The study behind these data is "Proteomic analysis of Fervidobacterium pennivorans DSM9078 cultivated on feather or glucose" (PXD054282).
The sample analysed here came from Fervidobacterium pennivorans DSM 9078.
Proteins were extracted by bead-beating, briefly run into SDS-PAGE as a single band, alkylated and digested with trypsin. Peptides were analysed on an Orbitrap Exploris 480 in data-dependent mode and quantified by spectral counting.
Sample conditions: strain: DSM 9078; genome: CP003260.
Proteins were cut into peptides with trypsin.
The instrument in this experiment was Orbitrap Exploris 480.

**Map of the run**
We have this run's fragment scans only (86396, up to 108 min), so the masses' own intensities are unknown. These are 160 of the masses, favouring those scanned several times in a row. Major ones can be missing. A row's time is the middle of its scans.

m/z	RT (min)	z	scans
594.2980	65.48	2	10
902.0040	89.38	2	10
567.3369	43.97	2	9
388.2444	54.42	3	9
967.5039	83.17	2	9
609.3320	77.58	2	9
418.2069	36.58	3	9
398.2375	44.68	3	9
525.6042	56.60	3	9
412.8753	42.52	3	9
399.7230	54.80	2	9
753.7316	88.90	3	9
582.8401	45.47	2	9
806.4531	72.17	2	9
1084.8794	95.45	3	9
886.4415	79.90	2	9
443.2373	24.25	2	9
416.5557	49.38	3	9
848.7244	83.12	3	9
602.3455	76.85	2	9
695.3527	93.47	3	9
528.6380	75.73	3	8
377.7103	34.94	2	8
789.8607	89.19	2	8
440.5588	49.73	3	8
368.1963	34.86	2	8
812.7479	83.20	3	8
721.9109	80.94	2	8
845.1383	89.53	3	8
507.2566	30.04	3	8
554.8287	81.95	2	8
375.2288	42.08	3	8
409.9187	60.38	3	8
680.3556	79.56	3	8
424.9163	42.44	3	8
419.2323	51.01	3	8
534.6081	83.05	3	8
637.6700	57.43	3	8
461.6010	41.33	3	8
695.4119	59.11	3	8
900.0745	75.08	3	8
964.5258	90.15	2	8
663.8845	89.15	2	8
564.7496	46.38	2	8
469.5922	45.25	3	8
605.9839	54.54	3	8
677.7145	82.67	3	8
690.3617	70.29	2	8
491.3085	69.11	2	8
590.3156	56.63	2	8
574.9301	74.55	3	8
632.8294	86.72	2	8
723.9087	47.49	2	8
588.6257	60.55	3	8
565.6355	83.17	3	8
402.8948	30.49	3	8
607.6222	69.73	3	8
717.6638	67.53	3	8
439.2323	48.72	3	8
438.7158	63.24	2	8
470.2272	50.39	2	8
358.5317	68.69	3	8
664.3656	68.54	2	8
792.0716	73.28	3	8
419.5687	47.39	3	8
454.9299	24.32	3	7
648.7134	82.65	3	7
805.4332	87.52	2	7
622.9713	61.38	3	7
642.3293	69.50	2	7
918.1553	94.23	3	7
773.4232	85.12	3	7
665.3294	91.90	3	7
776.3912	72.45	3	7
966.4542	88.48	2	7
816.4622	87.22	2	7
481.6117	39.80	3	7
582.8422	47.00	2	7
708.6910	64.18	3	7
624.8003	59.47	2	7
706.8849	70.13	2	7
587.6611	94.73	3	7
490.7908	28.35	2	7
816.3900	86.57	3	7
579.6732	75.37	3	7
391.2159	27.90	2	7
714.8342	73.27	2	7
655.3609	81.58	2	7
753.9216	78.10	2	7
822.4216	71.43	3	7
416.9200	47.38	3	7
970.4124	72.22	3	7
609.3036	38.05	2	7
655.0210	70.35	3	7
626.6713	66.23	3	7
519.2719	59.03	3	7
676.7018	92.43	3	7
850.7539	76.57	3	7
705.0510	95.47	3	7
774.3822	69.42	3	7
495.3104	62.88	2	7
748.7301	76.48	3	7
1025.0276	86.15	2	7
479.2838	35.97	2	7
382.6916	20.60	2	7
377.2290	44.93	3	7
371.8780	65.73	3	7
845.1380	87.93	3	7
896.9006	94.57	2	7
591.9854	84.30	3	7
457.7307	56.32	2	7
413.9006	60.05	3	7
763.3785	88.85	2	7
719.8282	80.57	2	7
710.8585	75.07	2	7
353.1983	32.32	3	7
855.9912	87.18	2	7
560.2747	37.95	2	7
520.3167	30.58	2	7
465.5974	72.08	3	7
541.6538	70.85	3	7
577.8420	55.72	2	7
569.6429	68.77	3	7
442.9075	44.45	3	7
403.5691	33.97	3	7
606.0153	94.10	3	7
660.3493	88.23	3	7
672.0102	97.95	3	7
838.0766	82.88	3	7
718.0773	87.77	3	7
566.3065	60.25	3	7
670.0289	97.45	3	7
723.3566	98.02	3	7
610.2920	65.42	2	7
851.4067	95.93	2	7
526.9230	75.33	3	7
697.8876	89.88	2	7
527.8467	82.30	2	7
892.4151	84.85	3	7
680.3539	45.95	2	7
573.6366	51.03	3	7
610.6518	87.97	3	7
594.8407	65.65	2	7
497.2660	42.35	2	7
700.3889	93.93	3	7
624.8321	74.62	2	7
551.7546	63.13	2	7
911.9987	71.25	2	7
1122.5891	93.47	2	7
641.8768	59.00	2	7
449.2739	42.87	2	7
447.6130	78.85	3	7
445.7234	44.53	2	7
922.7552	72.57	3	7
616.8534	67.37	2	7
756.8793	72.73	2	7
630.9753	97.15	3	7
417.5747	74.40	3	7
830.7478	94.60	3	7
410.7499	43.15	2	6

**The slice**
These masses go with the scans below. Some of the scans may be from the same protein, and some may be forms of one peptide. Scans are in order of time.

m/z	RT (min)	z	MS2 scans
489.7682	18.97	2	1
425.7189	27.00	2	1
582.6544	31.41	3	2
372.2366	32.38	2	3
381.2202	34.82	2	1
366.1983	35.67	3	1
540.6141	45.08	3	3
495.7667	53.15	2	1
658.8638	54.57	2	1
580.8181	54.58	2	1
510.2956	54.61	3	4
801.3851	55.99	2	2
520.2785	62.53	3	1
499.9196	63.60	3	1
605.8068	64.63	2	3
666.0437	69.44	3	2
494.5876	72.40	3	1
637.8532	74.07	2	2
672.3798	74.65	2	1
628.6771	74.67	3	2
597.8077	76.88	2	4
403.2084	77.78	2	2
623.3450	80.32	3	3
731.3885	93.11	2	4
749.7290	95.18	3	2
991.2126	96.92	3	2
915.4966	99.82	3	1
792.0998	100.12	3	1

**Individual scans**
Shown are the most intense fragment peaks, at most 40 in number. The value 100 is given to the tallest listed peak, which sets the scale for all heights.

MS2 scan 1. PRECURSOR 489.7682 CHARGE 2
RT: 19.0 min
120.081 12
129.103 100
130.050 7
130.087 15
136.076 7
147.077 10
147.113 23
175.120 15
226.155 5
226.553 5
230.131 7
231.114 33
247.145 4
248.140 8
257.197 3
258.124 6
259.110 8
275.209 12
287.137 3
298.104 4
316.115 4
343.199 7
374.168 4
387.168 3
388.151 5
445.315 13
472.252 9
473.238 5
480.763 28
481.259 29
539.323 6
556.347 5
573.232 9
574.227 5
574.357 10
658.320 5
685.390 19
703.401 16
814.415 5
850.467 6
Peptide call: QFEEGLKK, probability 99%
Protein: Uncharacterized protein (Ferpe_1990, H9UEU5)
Interpreted peaks: 129.103 y1-H2O, 481.259 p-NH3++, 480.763 p-H2O++, 147.113 y1, 685.390 y6-H2O, 703.401 y6, 130.087 y1-NH3, 445.315 y4, 120.081 imm(F), 275.209 y2, 574.357 y5, 573.232 b5-H2O, 259.110 b2-NH3, 248.140 a2, 343.199 y6-H2O++, 258.124 b2-H2O, 850.467 y7, 814.415 b7-H2O, 556.347 y5-H2O, 388.151 b3-NH3, 316.115 int EEG, 298.104 int EEG-H2O, 257.197 y2-H2O, 387.168 b3-H2O

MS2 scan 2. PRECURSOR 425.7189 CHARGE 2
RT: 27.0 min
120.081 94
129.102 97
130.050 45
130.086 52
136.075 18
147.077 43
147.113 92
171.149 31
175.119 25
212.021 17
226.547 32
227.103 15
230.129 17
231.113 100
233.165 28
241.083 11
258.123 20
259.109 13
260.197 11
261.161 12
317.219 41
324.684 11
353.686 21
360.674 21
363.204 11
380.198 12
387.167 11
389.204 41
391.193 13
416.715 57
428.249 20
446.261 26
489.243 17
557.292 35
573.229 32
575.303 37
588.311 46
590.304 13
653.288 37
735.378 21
Relative to scan 1, this peptide measures about 128.10 Da lighter. Shared peaks include scan 1's y1. Moved by the same mass: scan 1's y4 to 317.219 (y3 here), y5 to 446.261 (y4 here), y6 to 575.303 (y5 here).
Peptide call: QFEEGLK, probability 99%
Protein: Uncharacterized protein (Ferpe_1990, H9UEU5)
Interpreted peaks: 129.102 y1-H2O, 120.081 imm(F), 147.113 y1, 416.715 p-H2O++, 130.086 y1-NH3, 317.219 y3, 575.303 y5, 557.292 y5-H2O, 573.229 b5-H2O, 446.261 y4, 428.249 y4-H2O, 258.123 b2-H2O, 259.109 b2-NH3, 387.167 b3-H2O, 260.197 y2

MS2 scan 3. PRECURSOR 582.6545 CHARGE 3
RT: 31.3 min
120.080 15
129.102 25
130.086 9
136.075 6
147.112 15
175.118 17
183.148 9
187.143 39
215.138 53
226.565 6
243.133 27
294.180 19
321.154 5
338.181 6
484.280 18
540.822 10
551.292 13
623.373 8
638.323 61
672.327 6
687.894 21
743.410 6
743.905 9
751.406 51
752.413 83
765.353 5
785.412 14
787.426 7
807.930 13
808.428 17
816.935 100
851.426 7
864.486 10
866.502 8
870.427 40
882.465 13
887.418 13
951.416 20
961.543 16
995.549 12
Peptide call: IEEERKPIISNVYR, probability 99%
Protein: Uncharacterized protein (Ferpe_1990, H9UEU5)
Interpreted peaks: 816.935 y13++, 752.413 y12++, 638.323 y5, 215.138 a2, 751.406 y6, 243.133 b2, 687.894 y11++, 808.428 y13-NH3++, 175.118 y1, 961.543 y8, 785.412 b6, 551.292 y4, 807.930 y13-H2O++, 882.465 b7, 995.549 b8, 864.486 y7, 743.905 y12-NH3++, 623.373 y10++, 338.181 y2, 743.410 y12-H2O++, 136.075 imm(Y), 321.154 y2-NH3

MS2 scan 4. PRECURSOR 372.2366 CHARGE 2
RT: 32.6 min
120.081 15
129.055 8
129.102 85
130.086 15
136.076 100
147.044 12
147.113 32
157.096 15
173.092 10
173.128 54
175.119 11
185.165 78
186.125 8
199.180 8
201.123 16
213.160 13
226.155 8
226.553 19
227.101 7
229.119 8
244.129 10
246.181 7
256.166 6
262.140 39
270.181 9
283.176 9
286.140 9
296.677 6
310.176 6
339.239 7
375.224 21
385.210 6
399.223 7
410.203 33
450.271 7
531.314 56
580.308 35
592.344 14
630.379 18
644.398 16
Peptide call: LVGVIDK, probability 90%
Protein: Uncharacterized protein (Ferpe_1990, H9UEU5)
Interpreted peaks: 129.102 y1-H2O, 185.165 a2, 531.314 y5, 262.140 y2, 147.113 y1, 375.224 y3, 630.379 y6, 130.086 y1-NH3, 213.160 b2, 244.129 y2-H2O, 270.181 b3, 256.166 int VGV, 385.210 int GVID

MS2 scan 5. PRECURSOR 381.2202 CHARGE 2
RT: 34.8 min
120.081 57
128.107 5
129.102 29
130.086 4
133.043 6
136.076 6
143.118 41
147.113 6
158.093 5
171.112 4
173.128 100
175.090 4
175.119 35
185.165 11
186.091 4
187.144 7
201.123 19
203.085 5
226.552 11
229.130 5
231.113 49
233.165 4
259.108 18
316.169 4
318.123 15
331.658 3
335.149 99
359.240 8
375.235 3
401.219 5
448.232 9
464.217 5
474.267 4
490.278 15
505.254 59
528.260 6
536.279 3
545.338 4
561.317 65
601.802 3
Peptide call: SIAMIAR, probability 95%
Protein: Uncharacterized protein (Ferpe_1990, H9UEU5)
Interpreted peaks: 173.128 a2, 561.317 y5, 175.119 y1, 201.123 b2, 490.278 y4, 359.240 y3, 229.130 y2-NH3, 158.093 y1-NH3, 316.169 int IAM

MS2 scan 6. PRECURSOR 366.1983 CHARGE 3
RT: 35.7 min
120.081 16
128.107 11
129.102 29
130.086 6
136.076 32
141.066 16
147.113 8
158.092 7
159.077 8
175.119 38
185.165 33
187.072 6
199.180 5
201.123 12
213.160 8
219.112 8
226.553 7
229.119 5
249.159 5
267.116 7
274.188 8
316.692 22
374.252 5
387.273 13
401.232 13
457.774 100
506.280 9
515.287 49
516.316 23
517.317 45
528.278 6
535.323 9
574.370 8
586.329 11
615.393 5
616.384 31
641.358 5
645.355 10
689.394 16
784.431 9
Peptide call: LYMDSLAKR, probability 75%
Protein: Uncharacterized protein (Ferpe_1990, H9UEU5), if the peptide is right
Interpreted peaks: 175.119 y1, 136.076 imm(Y), 689.394 y6, 574.370 y5, 158.092 y1-NH3, 249.159 a2, 374.252 y3

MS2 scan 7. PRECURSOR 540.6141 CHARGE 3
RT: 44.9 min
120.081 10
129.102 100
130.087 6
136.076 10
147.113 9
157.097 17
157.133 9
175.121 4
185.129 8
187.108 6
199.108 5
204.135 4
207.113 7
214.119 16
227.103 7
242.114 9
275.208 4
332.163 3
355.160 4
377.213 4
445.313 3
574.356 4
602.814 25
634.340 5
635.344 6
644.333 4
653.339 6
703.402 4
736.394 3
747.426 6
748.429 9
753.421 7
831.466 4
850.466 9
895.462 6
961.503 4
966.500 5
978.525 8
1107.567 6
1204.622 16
Against scan 1, the neutral mass is about 641.30 Da heavier. Shared peaks include scan 1's y1, y2, y4, y5, y6 and y7.
Peptide call: GVGTTPEQFEEGLKK, probability 99%
Protein: Uncharacterized protein (Ferpe_1990, H9UEU5)
Interpreted peaks: 129.102 a2, 602.814 y10++, 157.097 b2, 1204.622 y10, 214.119 b3, 120.081 imm(F), 850.466 y7, 147.113 y1, 978.525 y8, 227.103 int PE, 130.087 y1-NH3, 653.339 y11++, 1107.567 y9, 199.108 int TP, 703.402 y6, 355.160 int PEQ, 275.208 y2, 574.356 y5, 644.333 y11-H2O++, 961.503 y8-NH3, 445.313 y4

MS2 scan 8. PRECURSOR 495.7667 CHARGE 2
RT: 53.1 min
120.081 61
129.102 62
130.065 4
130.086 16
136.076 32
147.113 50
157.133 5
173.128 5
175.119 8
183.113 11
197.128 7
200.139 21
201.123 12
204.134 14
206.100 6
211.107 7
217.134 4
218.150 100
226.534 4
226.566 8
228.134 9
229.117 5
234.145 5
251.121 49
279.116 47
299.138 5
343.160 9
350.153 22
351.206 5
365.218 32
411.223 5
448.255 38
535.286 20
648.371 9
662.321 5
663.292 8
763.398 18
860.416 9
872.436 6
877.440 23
Peptide call: INDLSPFGK, probability 99%
Protein: Uncharacterized protein (Ferpe_1990, H9UEU5)
Interpreted peaks: 129.102 y1-H2O, 120.081 imm(F), 147.113 y1, 448.255 y4, 877.440 y8, 200.139 a2, 535.286 y5, 763.398 y7, 130.086 y1-NH3, 204.134 y2, 201.123 int LS, 183.113 int LS-H2O, 343.160 b3, 860.416 y8-NH3, 648.371 y6, 228.134 b2, 211.107 b2-NH3, 351.206 y3, 173.128 int LS-CO, 229.117 int DL

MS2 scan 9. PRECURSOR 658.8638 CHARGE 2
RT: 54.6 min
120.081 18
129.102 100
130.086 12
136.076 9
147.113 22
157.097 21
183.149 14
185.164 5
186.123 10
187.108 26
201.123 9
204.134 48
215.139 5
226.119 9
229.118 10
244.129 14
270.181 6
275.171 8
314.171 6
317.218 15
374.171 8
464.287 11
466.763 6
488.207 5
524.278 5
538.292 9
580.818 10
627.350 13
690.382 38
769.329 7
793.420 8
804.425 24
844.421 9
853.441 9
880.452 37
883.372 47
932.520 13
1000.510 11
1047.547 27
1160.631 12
Peptide call: GVIDKNPEFIGK, probability 99%
Protein: Uncharacterized protein (Ferpe_1990, H9UEU5)
Interpreted peaks: 129.102 a2, 204.134 y2, 690.382 y6, 1047.547 y9, 187.108 y2-NH3, 804.425 y7, 147.113 y1, 157.097 b2, 120.081 imm(F), 317.218 y3, 244.129 int DK, 627.350 b6, 932.520 y8, 130.086 y1-NH3, 1160.631 y10, 1000.510 b9, 464.287 y4, 229.118 int ID, 186.123 y2-H2O, 580.818 y10++, 853.441 b8, 201.123 int ID-CO, 374.171 int PEF, 466.763 y8++, 270.181 b3, 524.278 y9++

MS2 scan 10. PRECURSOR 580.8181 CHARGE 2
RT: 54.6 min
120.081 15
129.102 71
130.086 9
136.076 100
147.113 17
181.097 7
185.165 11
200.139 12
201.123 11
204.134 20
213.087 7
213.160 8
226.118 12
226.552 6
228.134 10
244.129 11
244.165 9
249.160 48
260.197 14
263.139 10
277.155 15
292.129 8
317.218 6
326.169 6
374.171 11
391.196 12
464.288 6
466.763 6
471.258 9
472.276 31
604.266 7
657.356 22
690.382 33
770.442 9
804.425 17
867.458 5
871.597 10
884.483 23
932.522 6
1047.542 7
Compared with scan 9, the neutral mass is about 156.09 Da lighter. The peaks in common include that scan's y2, y3, y4, y6, y7, y8, y8++ and y9. Moved by the same mass: scan 9's b6 to 471.258 (b4 here).
Peptide call: IDKNPEFIGK, probability 99%
Protein: Uncharacterized protein (Ferpe_1990, H9UEU5)
Interpreted peaks: 129.102 y1-H2O, 690.382 y6, 204.134 y2, 804.425 y7, 147.113 y1, 120.081 imm(F), 374.171 int PEF, 201.123 a2, 130.086 y1-NH3, 471.258 b4, 1047.542 y9, 464.288 y4, 466.763 y8++, 317.218 y3, 932.522 y8

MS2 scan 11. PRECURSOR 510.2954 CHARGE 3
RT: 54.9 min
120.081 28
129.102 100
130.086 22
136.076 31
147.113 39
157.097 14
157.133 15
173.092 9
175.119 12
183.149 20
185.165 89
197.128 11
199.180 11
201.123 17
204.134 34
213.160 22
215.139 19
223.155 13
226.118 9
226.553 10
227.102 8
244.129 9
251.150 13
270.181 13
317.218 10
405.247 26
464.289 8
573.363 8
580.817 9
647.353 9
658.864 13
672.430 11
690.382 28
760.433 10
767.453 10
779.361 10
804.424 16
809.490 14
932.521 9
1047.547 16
Compared with scan 9, the neutral mass is about 212.15 Da heavier. Shared peaks include that scan's y2, y3, y4, y6, y7, y8, y9 and y10++.
Peptide call: LVGVIDKNPEFIGK, probability 99%
Protein: Uncharacterized protein (Ferpe_1990, H9UEU5)
Interpreted peaks: 129.102 y1-H2O, 185.165 a2, 147.113 y1, 204.134 y2, 120.081 imm(F), 690.382 y6, 213.160 b2, 130.086 y1-NH3, 1047.547 y9, 804.424 y7, 157.097 int VG, 658.864 y12++, 270.181 b3, 317.218 y3, 932.521 y8, 244.129 int DK, 580.817 y10++, 227.102 int PE, 464.289 y4

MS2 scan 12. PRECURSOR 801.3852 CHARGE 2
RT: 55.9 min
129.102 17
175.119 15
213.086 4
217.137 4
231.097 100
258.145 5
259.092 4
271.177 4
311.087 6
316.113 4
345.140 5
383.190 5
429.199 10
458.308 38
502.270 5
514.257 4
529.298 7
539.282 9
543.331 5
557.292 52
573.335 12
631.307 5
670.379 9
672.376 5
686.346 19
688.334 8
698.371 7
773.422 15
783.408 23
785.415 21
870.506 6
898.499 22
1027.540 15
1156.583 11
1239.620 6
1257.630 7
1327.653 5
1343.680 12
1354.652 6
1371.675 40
Peptide call: VRDSIDVIEETNPD, probability 99%
Protein: Uncharacterized protein (Ferpe_1990, H9UEU5)
Interpreted peaks: 231.097 y2, 1371.675 b12, 898.499 b8, 785.415 b7, 686.346 b6, 1027.540 b9, 1343.680 a12, 1156.583 b10, 1257.630 b11, 1239.620 b11-H2O, 1354.652 b12-NH3, 870.506 a8, 345.140 y3, 259.092 int EE, 213.086 y2-H2O

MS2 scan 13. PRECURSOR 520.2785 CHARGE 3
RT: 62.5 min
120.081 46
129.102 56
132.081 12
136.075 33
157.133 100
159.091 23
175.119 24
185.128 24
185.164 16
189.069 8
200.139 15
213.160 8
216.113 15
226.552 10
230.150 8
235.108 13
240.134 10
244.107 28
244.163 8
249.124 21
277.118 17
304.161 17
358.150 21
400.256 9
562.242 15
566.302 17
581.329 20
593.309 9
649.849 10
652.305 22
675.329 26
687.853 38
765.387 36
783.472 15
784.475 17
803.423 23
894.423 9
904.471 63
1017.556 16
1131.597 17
Peptide call: ALGWNITKIEEER, probability 99%
Protein: Uncharacterized protein (Ferpe_1990, H9UEU5)
Interpreted peaks: 157.133 a2, 904.471 y7, 687.853 y11++, 244.107 int GW, 675.329 y5, 185.128 b2, 175.119 y1, 159.091 imm(W), 803.423 y6, 358.150 int GWN, 1131.597 y9, 304.161 y2, 566.302 y9++, 1017.556 y8, 562.242 y4, 216.113 int GW-CO, 230.150 int TK

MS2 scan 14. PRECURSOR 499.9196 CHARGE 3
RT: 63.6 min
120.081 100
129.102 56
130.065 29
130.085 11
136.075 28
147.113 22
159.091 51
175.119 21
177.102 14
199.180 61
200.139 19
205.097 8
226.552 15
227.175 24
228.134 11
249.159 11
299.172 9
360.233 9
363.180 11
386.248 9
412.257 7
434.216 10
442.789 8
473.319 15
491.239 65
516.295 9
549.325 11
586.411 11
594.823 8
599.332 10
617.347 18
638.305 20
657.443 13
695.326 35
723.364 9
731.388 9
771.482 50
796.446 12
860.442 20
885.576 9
Peptide call: M[+15.9949]RIVTWGFGAMGR, probability 99%
Protein: Uncharacterized protein (Ferpe_1990, H9UEU5)
Interpreted peaks: 120.081 imm(F), 491.239 y5, 159.091 imm(W), 695.326 y7, 175.119 y1, 638.305 y6, 860.442 b7, 617.347 b5, 177.102 int GF-CO, 796.446 b7-CH4SO, 363.180 y3, 434.216 y4, 599.332 b5-H2O, 516.295 b4, 205.097 int GF

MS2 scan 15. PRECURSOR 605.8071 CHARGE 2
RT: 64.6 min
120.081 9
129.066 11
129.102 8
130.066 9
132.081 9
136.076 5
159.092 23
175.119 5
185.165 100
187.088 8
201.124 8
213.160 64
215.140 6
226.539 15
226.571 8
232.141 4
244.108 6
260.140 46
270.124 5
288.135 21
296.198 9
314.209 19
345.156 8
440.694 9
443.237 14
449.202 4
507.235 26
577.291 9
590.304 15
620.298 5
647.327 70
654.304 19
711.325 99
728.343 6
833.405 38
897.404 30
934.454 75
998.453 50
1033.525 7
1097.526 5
Peptide call: IVTWGFGAM[+15.9949]GR, probability 99%
Protein: Uncharacterized protein (Ferpe_1990, H9UEU5)
Interpreted peaks: 185.165 a2, 711.325 y7, 934.454 y9-CH4SO, 647.327 y7-CH4SO, 213.160 b2, 998.453 y9, 260.140 int TW-CO, 833.405 y8-CH4SO, 897.404 y8, 507.235 y5, 159.092 imm(W), 288.135 int TW, 654.304 y6, 314.209 b3, 590.304 y6-CH4SO, 443.237 y5-CH4SO, 129.066 int GA, 296.198 b3-H2O, 440.694 y8-NH3++, 120.081 imm(F), 345.156 int TWG, 201.124 int VT, 1033.525 y10-CH4SO, 244.108 int WG, 175.119 y1, 1097.526 y10, 270.124 int TW-H2O, 449.202 y8++, 232.141 y2

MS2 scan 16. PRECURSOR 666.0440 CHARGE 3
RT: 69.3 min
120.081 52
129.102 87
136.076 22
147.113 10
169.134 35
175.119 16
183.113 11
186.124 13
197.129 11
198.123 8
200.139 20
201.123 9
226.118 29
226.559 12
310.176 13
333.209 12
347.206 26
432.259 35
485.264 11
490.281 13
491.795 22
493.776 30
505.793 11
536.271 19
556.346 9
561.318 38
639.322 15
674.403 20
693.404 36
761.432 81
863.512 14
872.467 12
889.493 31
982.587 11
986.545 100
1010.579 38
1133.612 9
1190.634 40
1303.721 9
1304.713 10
Compared with scan 5, this peptide measures about 1234.68 Da heavier. Recurring here: scan 5's y1, y4 and y5.
Peptide call: KGTIVGHIGFPQSIAMIAR, probability 99%
Protein: Uncharacterized protein (Ferpe_1990, H9UEU5)
Interpreted peaks: 986.545 y9, 761.432 y7, 120.081 imm(F), 1190.634 y11, 561.318 y5, 1010.579 b10, 693.404 b7, 432.259 b9++, 889.493 y8, 493.776 y9++, 226.118 int PQ, 347.206 b7++, 674.403 y6, 175.119 y1, 863.512 b9, 186.124 b2, 490.281 y4, 872.467 y8-NH3, 183.113 int SI-H2O, 982.587 a10, 485.264 y9-NH3++, 505.793 b10++, 1304.713 b13-H2O, 1303.721 y12, 556.346 b6, 1133.612 y10, 201.123 int SI, 198.123 int PQ-CO

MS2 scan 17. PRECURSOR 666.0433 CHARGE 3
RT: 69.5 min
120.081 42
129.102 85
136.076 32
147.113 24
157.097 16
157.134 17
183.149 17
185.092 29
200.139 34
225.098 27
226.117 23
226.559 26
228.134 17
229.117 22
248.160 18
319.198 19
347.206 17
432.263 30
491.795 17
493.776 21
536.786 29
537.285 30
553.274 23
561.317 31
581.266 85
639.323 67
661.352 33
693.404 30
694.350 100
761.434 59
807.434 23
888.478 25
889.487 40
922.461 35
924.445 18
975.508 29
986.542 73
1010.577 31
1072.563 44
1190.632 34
Same precursor as scan 16 and at about the same time. Shared peaks include scan 16's b9++, b10, y5, y7, y8, y9, y9++ and y11.
Peptide call: KGTIVGHIGFPQSIAMIAR, probability 90%
Protein: Uncharacterized protein (Ferpe_1990, H9UEU5)
Interpreted peaks: 986.542 y9, 761.434 y7, 120.081 imm(F), 889.487 y8, 1190.632 y11, 1010.577 b10, 561.317 y5, 432.263 b9++, 693.404 b7, 493.776 y9++, 347.206 b7++

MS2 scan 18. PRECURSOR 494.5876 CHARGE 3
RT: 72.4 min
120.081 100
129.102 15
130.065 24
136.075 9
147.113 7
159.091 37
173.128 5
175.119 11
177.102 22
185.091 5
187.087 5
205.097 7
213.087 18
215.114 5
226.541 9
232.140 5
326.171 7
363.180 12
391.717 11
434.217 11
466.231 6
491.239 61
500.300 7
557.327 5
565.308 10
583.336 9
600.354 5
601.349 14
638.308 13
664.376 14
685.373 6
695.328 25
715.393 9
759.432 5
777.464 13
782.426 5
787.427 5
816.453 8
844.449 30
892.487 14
Relative to scan 14, this peptide measures about 16.00 Da lighter. Recurring here: that scan's y1, y3, y4, y5, y6 and y7. Moved by the same mass: scan 14's b4 to 500.300, b5 to 601.349, b7 to 844.449.
Peptide call: MRIVTWGFGAMGR, probability 99%
Protein: Uncharacterized protein (Ferpe_1990, H9UEU5)
Interpreted peaks: 120.081 imm(F), 491.239 y5, 159.091 imm(W), 844.449 b7, 695.328 y7, 177.102 int GF-CO, 601.349 b5, 638.308 y6, 363.180 y3, 175.119 y1, 434.217 y4, 583.336 b5-H2O, 816.453 a7, 205.097 int GF, 500.300 b4, 232.140 y2, 759.432 a6, 215.114 y2-NH3, 787.427 b6

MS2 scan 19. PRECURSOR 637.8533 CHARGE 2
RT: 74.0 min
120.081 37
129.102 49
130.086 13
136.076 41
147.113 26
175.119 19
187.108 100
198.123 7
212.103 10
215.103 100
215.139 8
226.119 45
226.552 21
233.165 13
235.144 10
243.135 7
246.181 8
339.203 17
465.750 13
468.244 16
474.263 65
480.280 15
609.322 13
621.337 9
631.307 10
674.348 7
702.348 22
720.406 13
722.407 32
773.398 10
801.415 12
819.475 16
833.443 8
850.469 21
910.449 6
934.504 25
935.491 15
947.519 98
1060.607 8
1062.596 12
Peptide call: DVLPQIEYAVK, probability 99%
Protein: Uncharacterized protein (Ferpe_1990, H9UEU5)
Interpreted peaks: 215.103 b2, 187.108 a2, 947.519 y8, 474.263 y8++, 129.102 y1-H2O, 226.119 int PQ, 136.076 imm(Y), 722.407 y6, 147.113 y1, 702.348 int PQIEYA, 850.469 y7, 339.203 int LPQ, 468.244 int PQIE, 480.280 y4, 609.322 y5, 130.086 y1-NH3, 465.750 y8-NH3++, 631.307 int PQIEY, 833.443 y7-NH3, 215.139 int IE-CO, 246.181 y2, 1060.607 y9, 198.123 int PQ-CO, 243.135 int IE

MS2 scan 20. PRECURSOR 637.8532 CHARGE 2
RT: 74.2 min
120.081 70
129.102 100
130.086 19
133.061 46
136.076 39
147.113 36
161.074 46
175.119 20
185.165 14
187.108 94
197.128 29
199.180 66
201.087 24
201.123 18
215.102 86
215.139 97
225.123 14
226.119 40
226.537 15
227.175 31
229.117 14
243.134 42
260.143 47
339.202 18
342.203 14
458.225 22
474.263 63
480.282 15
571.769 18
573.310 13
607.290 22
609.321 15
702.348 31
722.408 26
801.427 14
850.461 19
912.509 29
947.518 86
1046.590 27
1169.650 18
Same precursor as scan 19 and at about the same time. Recurring here: that scan's b2, y1, y4, y5, y6, y7, y8 and y8++.
Peptide call: DVLPQIEYAVK, probability 99%
Protein: Uncharacterized protein (Ferpe_1990, H9UEU5)
Interpreted peaks: 129.102 y1-H2O, 187.108 a2, 947.518 y8, 215.102 b2, 474.263 y8++, 136.076 imm(Y), 147.113 y1, 702.348 int PQIEYA, 722.408 y6, 850.461 y7, 130.086 y1-NH3, 339.202 int LPQ, 480.282 y4, 609.321 y5

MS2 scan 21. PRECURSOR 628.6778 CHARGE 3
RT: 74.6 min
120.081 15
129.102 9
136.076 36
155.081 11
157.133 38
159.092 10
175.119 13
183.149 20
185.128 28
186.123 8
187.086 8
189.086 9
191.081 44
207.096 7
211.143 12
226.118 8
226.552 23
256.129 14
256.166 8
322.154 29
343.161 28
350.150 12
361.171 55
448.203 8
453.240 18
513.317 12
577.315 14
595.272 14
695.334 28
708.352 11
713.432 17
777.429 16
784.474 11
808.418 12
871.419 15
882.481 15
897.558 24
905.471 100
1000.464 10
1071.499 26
Peptide call: GTIVGHIGFPQSIAM[+15.9949]IAR, probability 90%
Protein: Uncharacterized protein (Ferpe_1990, H9UEU5)
Interpreted peaks: 905.471 y8, 453.240 y8++, 713.432 y7-CH4SO, 777.429 y7, 882.481 b9, 120.081 imm(F), 577.315 y5, 175.119 y1, 513.317 y5-CH4SO
Looks chimeric with: ALAEYLFGDEK [z=2] - 185.128 b2, 256.166 b3, 448.203 y4, 595.272 y5, 708.352 y6, 808.418 b7, 871.419 y7, 1000.464 y8, 1071.499 y9

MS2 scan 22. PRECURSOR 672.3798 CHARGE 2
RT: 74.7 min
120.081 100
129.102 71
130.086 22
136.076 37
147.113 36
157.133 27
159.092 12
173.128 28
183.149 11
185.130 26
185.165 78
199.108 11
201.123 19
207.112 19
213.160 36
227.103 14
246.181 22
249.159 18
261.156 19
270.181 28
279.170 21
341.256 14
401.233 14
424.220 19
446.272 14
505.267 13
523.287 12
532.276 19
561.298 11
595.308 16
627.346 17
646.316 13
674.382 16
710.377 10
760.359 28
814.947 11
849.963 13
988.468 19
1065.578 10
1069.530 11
Peptide call: LVGVIDKNPEFI, probability 45%
Protein: Uncharacterized protein (Ferpe_1990, H9UEU5), if the peptide is right
Interpreted peaks: 120.081 imm(F), 185.165 a2, 213.160 b2, 270.181 b3, 279.170 y2, 505.267 y4

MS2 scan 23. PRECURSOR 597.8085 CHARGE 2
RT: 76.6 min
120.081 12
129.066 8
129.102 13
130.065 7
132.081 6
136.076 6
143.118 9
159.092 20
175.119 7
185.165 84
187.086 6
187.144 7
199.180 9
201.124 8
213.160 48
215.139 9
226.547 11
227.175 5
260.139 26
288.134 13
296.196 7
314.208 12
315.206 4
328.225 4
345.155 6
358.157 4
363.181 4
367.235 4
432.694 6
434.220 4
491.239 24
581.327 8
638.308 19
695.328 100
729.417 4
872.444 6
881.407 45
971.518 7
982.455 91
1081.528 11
Compared with scan 15, this peptide measures about 16.00 Da lighter. The peaks in common include scan 15's b2, b3 and y1. Shifted by that mass: scan 15's y5 to 491.239, y6 to 638.308, y7 to 695.328, y8 to 881.407, y9 to 982.455.
Peptide call: IVTWGFGAMGR, probability 99%
Protein: Uncharacterized protein (Ferpe_1990, H9UEU5)
Interpreted peaks: 695.328 y7, 982.455 y9, 185.165 a2, 213.160 b2, 881.407 y8, 260.139 int TW-CO, 491.239 y5, 159.092 imm(W), 638.308 y6, 288.134 int TW, 120.081 imm(F), 314.208 b3, 1081.528 y10, 201.124 int VT, 129.066 int GA, 175.119 y1, 296.196 b3-H2O, 345.155 int TWG, 432.694 y8-NH3++, 434.220 y4, 363.181 y3

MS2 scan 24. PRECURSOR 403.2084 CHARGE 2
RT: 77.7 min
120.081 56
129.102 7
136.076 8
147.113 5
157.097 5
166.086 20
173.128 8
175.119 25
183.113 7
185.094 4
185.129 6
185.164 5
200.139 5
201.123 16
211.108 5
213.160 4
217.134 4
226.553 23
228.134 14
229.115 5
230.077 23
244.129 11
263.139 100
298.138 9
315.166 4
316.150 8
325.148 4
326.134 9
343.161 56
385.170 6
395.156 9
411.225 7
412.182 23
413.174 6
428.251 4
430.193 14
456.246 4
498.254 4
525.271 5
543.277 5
Against scan 8, the neutral mass is about 185.12 Da lighter. The peaks in common include that scan's b2 and b3. Moved by the same mass: that scan's y3 to 166.086 (y1 here), y4 to 263.139 (y2 here).
Peptide call: INDLSPF, probability 95%
Protein: Uncharacterized protein (Ferpe_1990, H9UEU5)
Interpreted peaks: 263.139 y2, 120.081 imm(F), 343.161 b3, 230.077 int ND, 166.086 y1, 201.123 int LS, 430.193 int NDLS, 228.134 b2, 298.138 int DLS-H2O, 326.134 b3-NH3, 173.128 int LS-CO, 316.150 int DLS, 183.113 int LS-H2O, 200.139 a2, 525.271 b5-H2O, 543.277 b5, 211.108 b2-NH3, 456.246 b4, 428.251 a4, 325.148 b3-H2O, 315.166 a3

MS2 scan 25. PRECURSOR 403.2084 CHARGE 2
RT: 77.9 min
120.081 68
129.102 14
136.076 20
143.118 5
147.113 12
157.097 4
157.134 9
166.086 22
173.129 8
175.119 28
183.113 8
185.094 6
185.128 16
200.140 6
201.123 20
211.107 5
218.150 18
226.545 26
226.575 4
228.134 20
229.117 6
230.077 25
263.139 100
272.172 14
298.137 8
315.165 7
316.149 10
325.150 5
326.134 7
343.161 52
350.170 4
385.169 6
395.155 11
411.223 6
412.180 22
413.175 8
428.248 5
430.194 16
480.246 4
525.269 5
The same precursor as scan 24 and at about the same time. The peaks in common include that scan's b2, b3, y1 and y2.
Peptide call: INDLSPF, probability 95%
Protein: Uncharacterized protein (Ferpe_1990, H9UEU5)
Interpreted peaks: 263.139 y2, 120.081 imm(F), 343.161 b3, 230.077 int ND, 166.086 y1, 201.123 int LS, 228.134 b2, 430.194 int NDLS, 316.149 int DLS, 183.113 int LS-H2O, 173.129 int LS-CO, 326.134 b3-NH3, 315.165 a3, 229.117 int DL, 200.140 a2, 525.269 b5-H2O, 325.150 b3-H2O, 211.107 b2-NH3, 350.170 y3

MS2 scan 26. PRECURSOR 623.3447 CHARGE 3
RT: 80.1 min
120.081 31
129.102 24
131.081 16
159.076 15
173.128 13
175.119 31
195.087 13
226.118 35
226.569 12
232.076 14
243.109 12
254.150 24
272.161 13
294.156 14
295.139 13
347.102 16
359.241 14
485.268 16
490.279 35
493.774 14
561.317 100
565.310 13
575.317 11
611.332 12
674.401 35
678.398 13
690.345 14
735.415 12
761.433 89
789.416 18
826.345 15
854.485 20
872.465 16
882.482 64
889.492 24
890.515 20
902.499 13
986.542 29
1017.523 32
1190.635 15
Relative to scan 21, this peptide measures about 16.00 Da lighter. The peaks in common include scan 21's b9 and y1. Shifted by that mass: scan 21's y5 to 561.317, y7 to 761.433, y8 to 889.492.
Peptide call: GTIVGHIGFPQSIAMIAR, probability 99%
Protein: Uncharacterized protein (Ferpe_1990, H9UEU5)
Interpreted peaks: 561.317 y5, 761.433 y7, 882.482 b9, 490.279 y4, 674.401 y6, 226.118 int PQ, 120.081 imm(F), 175.119 y1, 986.542 y9, 254.150 b3-H2O, 889.492 y8, 854.485 a9, 872.465 y8-NH3, 131.081 a2, 485.268 y9-NH3++, 1190.635 y11, 159.076 b2, 359.241 y3, 294.156 int VGH, 493.774 y9++, 678.398 b7, 272.161 b3, 565.310 b6, 195.087 int GH, 735.415 b8

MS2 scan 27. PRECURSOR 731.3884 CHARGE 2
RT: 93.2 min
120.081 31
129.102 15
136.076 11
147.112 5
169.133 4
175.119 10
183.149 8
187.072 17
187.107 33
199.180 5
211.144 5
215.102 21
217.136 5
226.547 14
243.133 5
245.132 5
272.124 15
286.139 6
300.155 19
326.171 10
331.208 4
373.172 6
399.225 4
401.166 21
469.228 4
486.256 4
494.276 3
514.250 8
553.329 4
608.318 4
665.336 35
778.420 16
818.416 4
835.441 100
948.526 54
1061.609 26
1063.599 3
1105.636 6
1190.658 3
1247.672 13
Peptide call: DVGELLGLGNYGVR, probability 99%
Protein: Uncharacterized protein (Ferpe_1990, H9UEU5)
Interpreted peaks: 835.441 y8, 948.526 y9, 665.336 y6, 187.107 a2, 1061.609 y10, 215.102 b2, 401.166 b4, 300.155 int GEL, 187.072 int GE, 778.420 y7, 272.124 b3, 1247.672 y12, 136.076 imm(Y), 175.119 y1, 514.250 b5, 286.139 int VGE, 373.172 a4, 243.133 int EL, 486.256 a5, 818.416 y8-NH3, 608.318 y5, 331.208 y3, 399.225 int VGEL, 494.276 y4, 1190.658 y11

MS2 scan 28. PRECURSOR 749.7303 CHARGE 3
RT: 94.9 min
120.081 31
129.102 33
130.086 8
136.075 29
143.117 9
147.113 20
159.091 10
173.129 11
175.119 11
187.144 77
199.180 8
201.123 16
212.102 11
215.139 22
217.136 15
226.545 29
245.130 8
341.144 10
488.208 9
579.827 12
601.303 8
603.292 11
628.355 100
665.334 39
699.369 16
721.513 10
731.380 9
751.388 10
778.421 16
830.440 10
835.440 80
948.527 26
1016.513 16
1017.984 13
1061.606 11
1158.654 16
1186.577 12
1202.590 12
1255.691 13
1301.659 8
Compared with scan 27, this peptide measures about 785.41 Da heavier. Shared peaks include scan 27's y1, y6, y7, y8, y9 and y10. Moved by the same mass: that scan's b4 to 1186.577 (b11 here).
Peptide call: NPEFIGKDVGELLGLGNYGVR, probability 99%
Protein: Uncharacterized protein (Ferpe_1990, H9UEU5)
Interpreted peaks: 835.440 y8, 665.334 y6, 120.081 imm(F), 136.075 imm(Y), 948.527 y9, 778.421 y7, 1186.577 b11, 212.102 b2, 175.119 y1, 1061.606 y10, 341.144 b3, 488.208 b4, 731.380 y14++, 601.303 b5

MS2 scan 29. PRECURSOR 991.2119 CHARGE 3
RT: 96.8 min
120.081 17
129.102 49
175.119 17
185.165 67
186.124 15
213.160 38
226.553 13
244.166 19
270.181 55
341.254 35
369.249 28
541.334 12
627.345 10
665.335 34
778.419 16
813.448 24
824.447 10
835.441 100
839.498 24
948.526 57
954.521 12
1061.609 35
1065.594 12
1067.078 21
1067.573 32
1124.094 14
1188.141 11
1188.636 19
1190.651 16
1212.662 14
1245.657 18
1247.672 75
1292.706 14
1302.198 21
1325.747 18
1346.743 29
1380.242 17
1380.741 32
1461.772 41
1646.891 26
Compared with scan 28, this peptide measures about 724.44 Da heavier. The peaks in common include that scan's y1, y6, y7, y8, y9 and y10. Shifted by that mass: that scan's b3 to 1065.594 (b10 here), b4 to 1212.662 (b11 here), b5 to 1325.747 (b12 here).
Peptide call: LVGVIDKNPEFIGKDVGELLGLGNYGVR, probability 99%
Protein: Uncharacterized protein (Ferpe_1990, H9UEU5)
Interpreted peaks: 835.441 y8, 1247.672 y12, 185.165 a2, 948.526 y9, 270.181 b3, 1461.772 y14, 213.160 b2, 341.254 a4, 1061.609 y10, 665.335 y6, 1067.573 y20++ 13C, 1380.741 y26++ 13C, 1346.743 y13, 369.249 b4, 1646.891 y16, 839.498 b8, 813.448 b15++, 1067.078 y20++, 1302.198 y24++, 1188.636 y22++ 13C, 1245.657 y23++, 1325.747 b12, 1380.242 y26++, 120.081 imm(F), 175.119 y1, 778.419 y7, 1190.651 y11, 186.124 int GK, 1212.662 b11, 1124.094 y21++, 1065.594 b10, 1188.141 y22++

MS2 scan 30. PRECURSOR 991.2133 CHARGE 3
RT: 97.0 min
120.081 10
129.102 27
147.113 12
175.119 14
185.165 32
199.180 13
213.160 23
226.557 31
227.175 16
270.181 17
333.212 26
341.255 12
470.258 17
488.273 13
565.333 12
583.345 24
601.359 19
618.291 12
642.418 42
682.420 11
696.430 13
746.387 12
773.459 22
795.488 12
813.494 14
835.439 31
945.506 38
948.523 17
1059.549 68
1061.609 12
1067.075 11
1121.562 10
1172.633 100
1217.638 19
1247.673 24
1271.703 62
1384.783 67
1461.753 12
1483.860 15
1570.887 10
The same precursor as scan 29 and at about the same time. Recurring here: scan 29's b3, y1, y8, y9, y10, y12, y14 and y20++.
Peptide call: LVGVIDKNPEFIGKDVGELLGLGNYGVR, probability 90%
Protein: Uncharacterized protein (Ferpe_1990, H9UEU5)
Interpreted peaks: 1172.633 y11-H2O, 945.506 y18-NH3++, 185.165 a2, 835.439 y8, 1247.673 y12, 213.160 b2, 948.523 y9, 270.181 b3, 175.119 y1, 1461.753 y14, 1061.609 y10, 1067.075 y20++, 120.081 imm(F)

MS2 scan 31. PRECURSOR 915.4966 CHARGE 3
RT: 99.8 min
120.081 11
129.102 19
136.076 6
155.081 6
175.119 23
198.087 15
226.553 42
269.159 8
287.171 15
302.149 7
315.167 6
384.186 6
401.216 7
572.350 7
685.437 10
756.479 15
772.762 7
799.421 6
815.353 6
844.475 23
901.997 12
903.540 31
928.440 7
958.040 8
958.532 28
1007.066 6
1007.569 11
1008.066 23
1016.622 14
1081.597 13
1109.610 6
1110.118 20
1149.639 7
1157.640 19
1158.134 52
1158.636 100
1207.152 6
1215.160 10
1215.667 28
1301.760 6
Peptide call: GTGVNPGFVLDTLIIALTGVC[+57.0215]TRVDR, probability 90%
Protein: Uncharacterized protein (Ferpe_1990, H9UEU5)
Interpreted peaks: 1158.636 y21++, 1215.667 y22++, 958.532 y17++, 844.475 y15++, 175.119 y1, 1008.066 y18++, 1110.118 y20++, 198.087 b3-H2O, 287.171 a4, 1081.597 y19++, 901.997 y16++, 120.081 imm(F), 1149.639 y21-H2O++, 401.216 int PGFV, 302.149 int PGF, 315.167 b4, 155.081 int PG, 1207.152 y22-NH3++

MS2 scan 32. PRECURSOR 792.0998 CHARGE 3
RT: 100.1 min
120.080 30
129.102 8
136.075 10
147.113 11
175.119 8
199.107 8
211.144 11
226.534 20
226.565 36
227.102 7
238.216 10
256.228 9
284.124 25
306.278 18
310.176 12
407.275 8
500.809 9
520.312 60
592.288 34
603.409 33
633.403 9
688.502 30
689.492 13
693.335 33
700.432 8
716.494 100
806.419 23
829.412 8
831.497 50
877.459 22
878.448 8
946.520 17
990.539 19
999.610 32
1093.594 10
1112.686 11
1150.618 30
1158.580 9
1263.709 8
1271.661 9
Peptide call: GTGVNPGFVLDTLIIALTGVC[+57.0215]TR, probability 90%
Protein: Uncharacterized protein (Ferpe_1990, H9UEU5)
Interpreted peaks: 592.288 y5, 693.335 y6, 120.080 imm(F), 1150.618 y22-NH3++, 806.419 y7, 877.459 y8, 990.539 y9, 1271.661 b13, 1158.580 b12, 175.119 y1

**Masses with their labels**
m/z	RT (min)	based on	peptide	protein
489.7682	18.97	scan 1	QFEEGLKK	Uncharacterized protein (H9UEU5)
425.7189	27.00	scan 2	QFEEGLK	Uncharacterized protein (H9UEU5)
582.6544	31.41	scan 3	IEEERKPIISNVYR	Uncharacterized protein (H9UEU5)
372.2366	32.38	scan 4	LVGVIDK	Uncharacterized protein (H9UEU5)
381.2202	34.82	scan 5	SIAMIAR	Uncharacterized protein (H9UEU5)
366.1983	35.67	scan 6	LYMDSLAKR (uncertain)	Uncharacterized protein (H9UEU5), if the peptide is right
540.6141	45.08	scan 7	GVGTTPEQFEEGLKK	Uncharacterized protein (H9UEU5)
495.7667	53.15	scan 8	INDLSPFGK	Uncharacterized protein (H9UEU5)
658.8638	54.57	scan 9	GVIDKNPEFIGK	Uncharacterized protein (H9UEU5)
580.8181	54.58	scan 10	IDKNPEFIGK	Uncharacterized protein (H9UEU5)
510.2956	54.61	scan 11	LVGVIDKNPEFIGK	Uncharacterized protein (H9UEU5)
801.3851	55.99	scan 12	VRDSIDVIEETNPD	Uncharacterized protein (H9UEU5)
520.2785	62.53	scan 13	ALGWNITKIEEER	Uncharacterized protein (H9UEU5)
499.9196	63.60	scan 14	M[+15.9949]RIVTWGFGAMGR	Uncharacterized protein (H9UEU5)
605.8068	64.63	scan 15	IVTWGFGAM[+15.9949]GR	Uncharacterized protein (H9UEU5)
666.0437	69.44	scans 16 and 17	KGTIVGHIGFPQSIAMIAR	Uncharacterized protein (H9UEU5)
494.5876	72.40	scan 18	MRIVTWGFGAMGR	Uncharacterized protein (H9UEU5)
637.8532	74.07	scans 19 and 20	DVLPQIEYAVK	Uncharacterized protein (H9UEU5)
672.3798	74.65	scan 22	LVGVIDKNPEFI (only a guess)	Uncharacterized protein (H9UEU5), if the peptide is right
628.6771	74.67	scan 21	GTIVGHIGFPQSIAM[+15.9949]IAR	Uncharacterized protein (H9UEU5)
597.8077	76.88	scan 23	IVTWGFGAMGR	Uncharacterized protein (H9UEU5)
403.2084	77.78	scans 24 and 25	INDLSPF	Uncharacterized protein (H9UEU5)
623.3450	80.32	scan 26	GTIVGHIGFPQSIAMIAR	Uncharacterized protein (H9UEU5)
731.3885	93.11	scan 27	DVGELLGLGNYGVR	Uncharacterized protein (H9UEU5)
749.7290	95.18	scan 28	NPEFIGKDVGELLGLGNYGVR	Uncharacterized protein (H9UEU5)
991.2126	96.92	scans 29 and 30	LVGVIDKNPEFIGKDVGELLGLGNYGVR	Uncharacterized protein (H9UEU5)
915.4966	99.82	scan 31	GTGVNPGFVLDTLIIALTGVC[+57.0215]TRVDR	Uncharacterized protein (H9UEU5)
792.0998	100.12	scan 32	GTGVNPGFVLDTLIIALTGVC[+57.0215]TR	Uncharacterized protein (H9UEU5)

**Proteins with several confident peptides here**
- Scans 1, 2, 3, 4, 5, 7, 8, 9, 10, 11, 12, 13, 14, 15, 16, 17, 18, 19, 20, 21, 23, 24, 25, 26, 27, 28, 29, 30, 31 and 32: 23 peptides of Uncharacterized protein (Ferpe_1990, H9UEU5). These scans cover residues 1-13, 27-68, 80-90, 129-154, 160-168 and 175-229 of its 336 residues. Scans 6 and 22 may belong here too.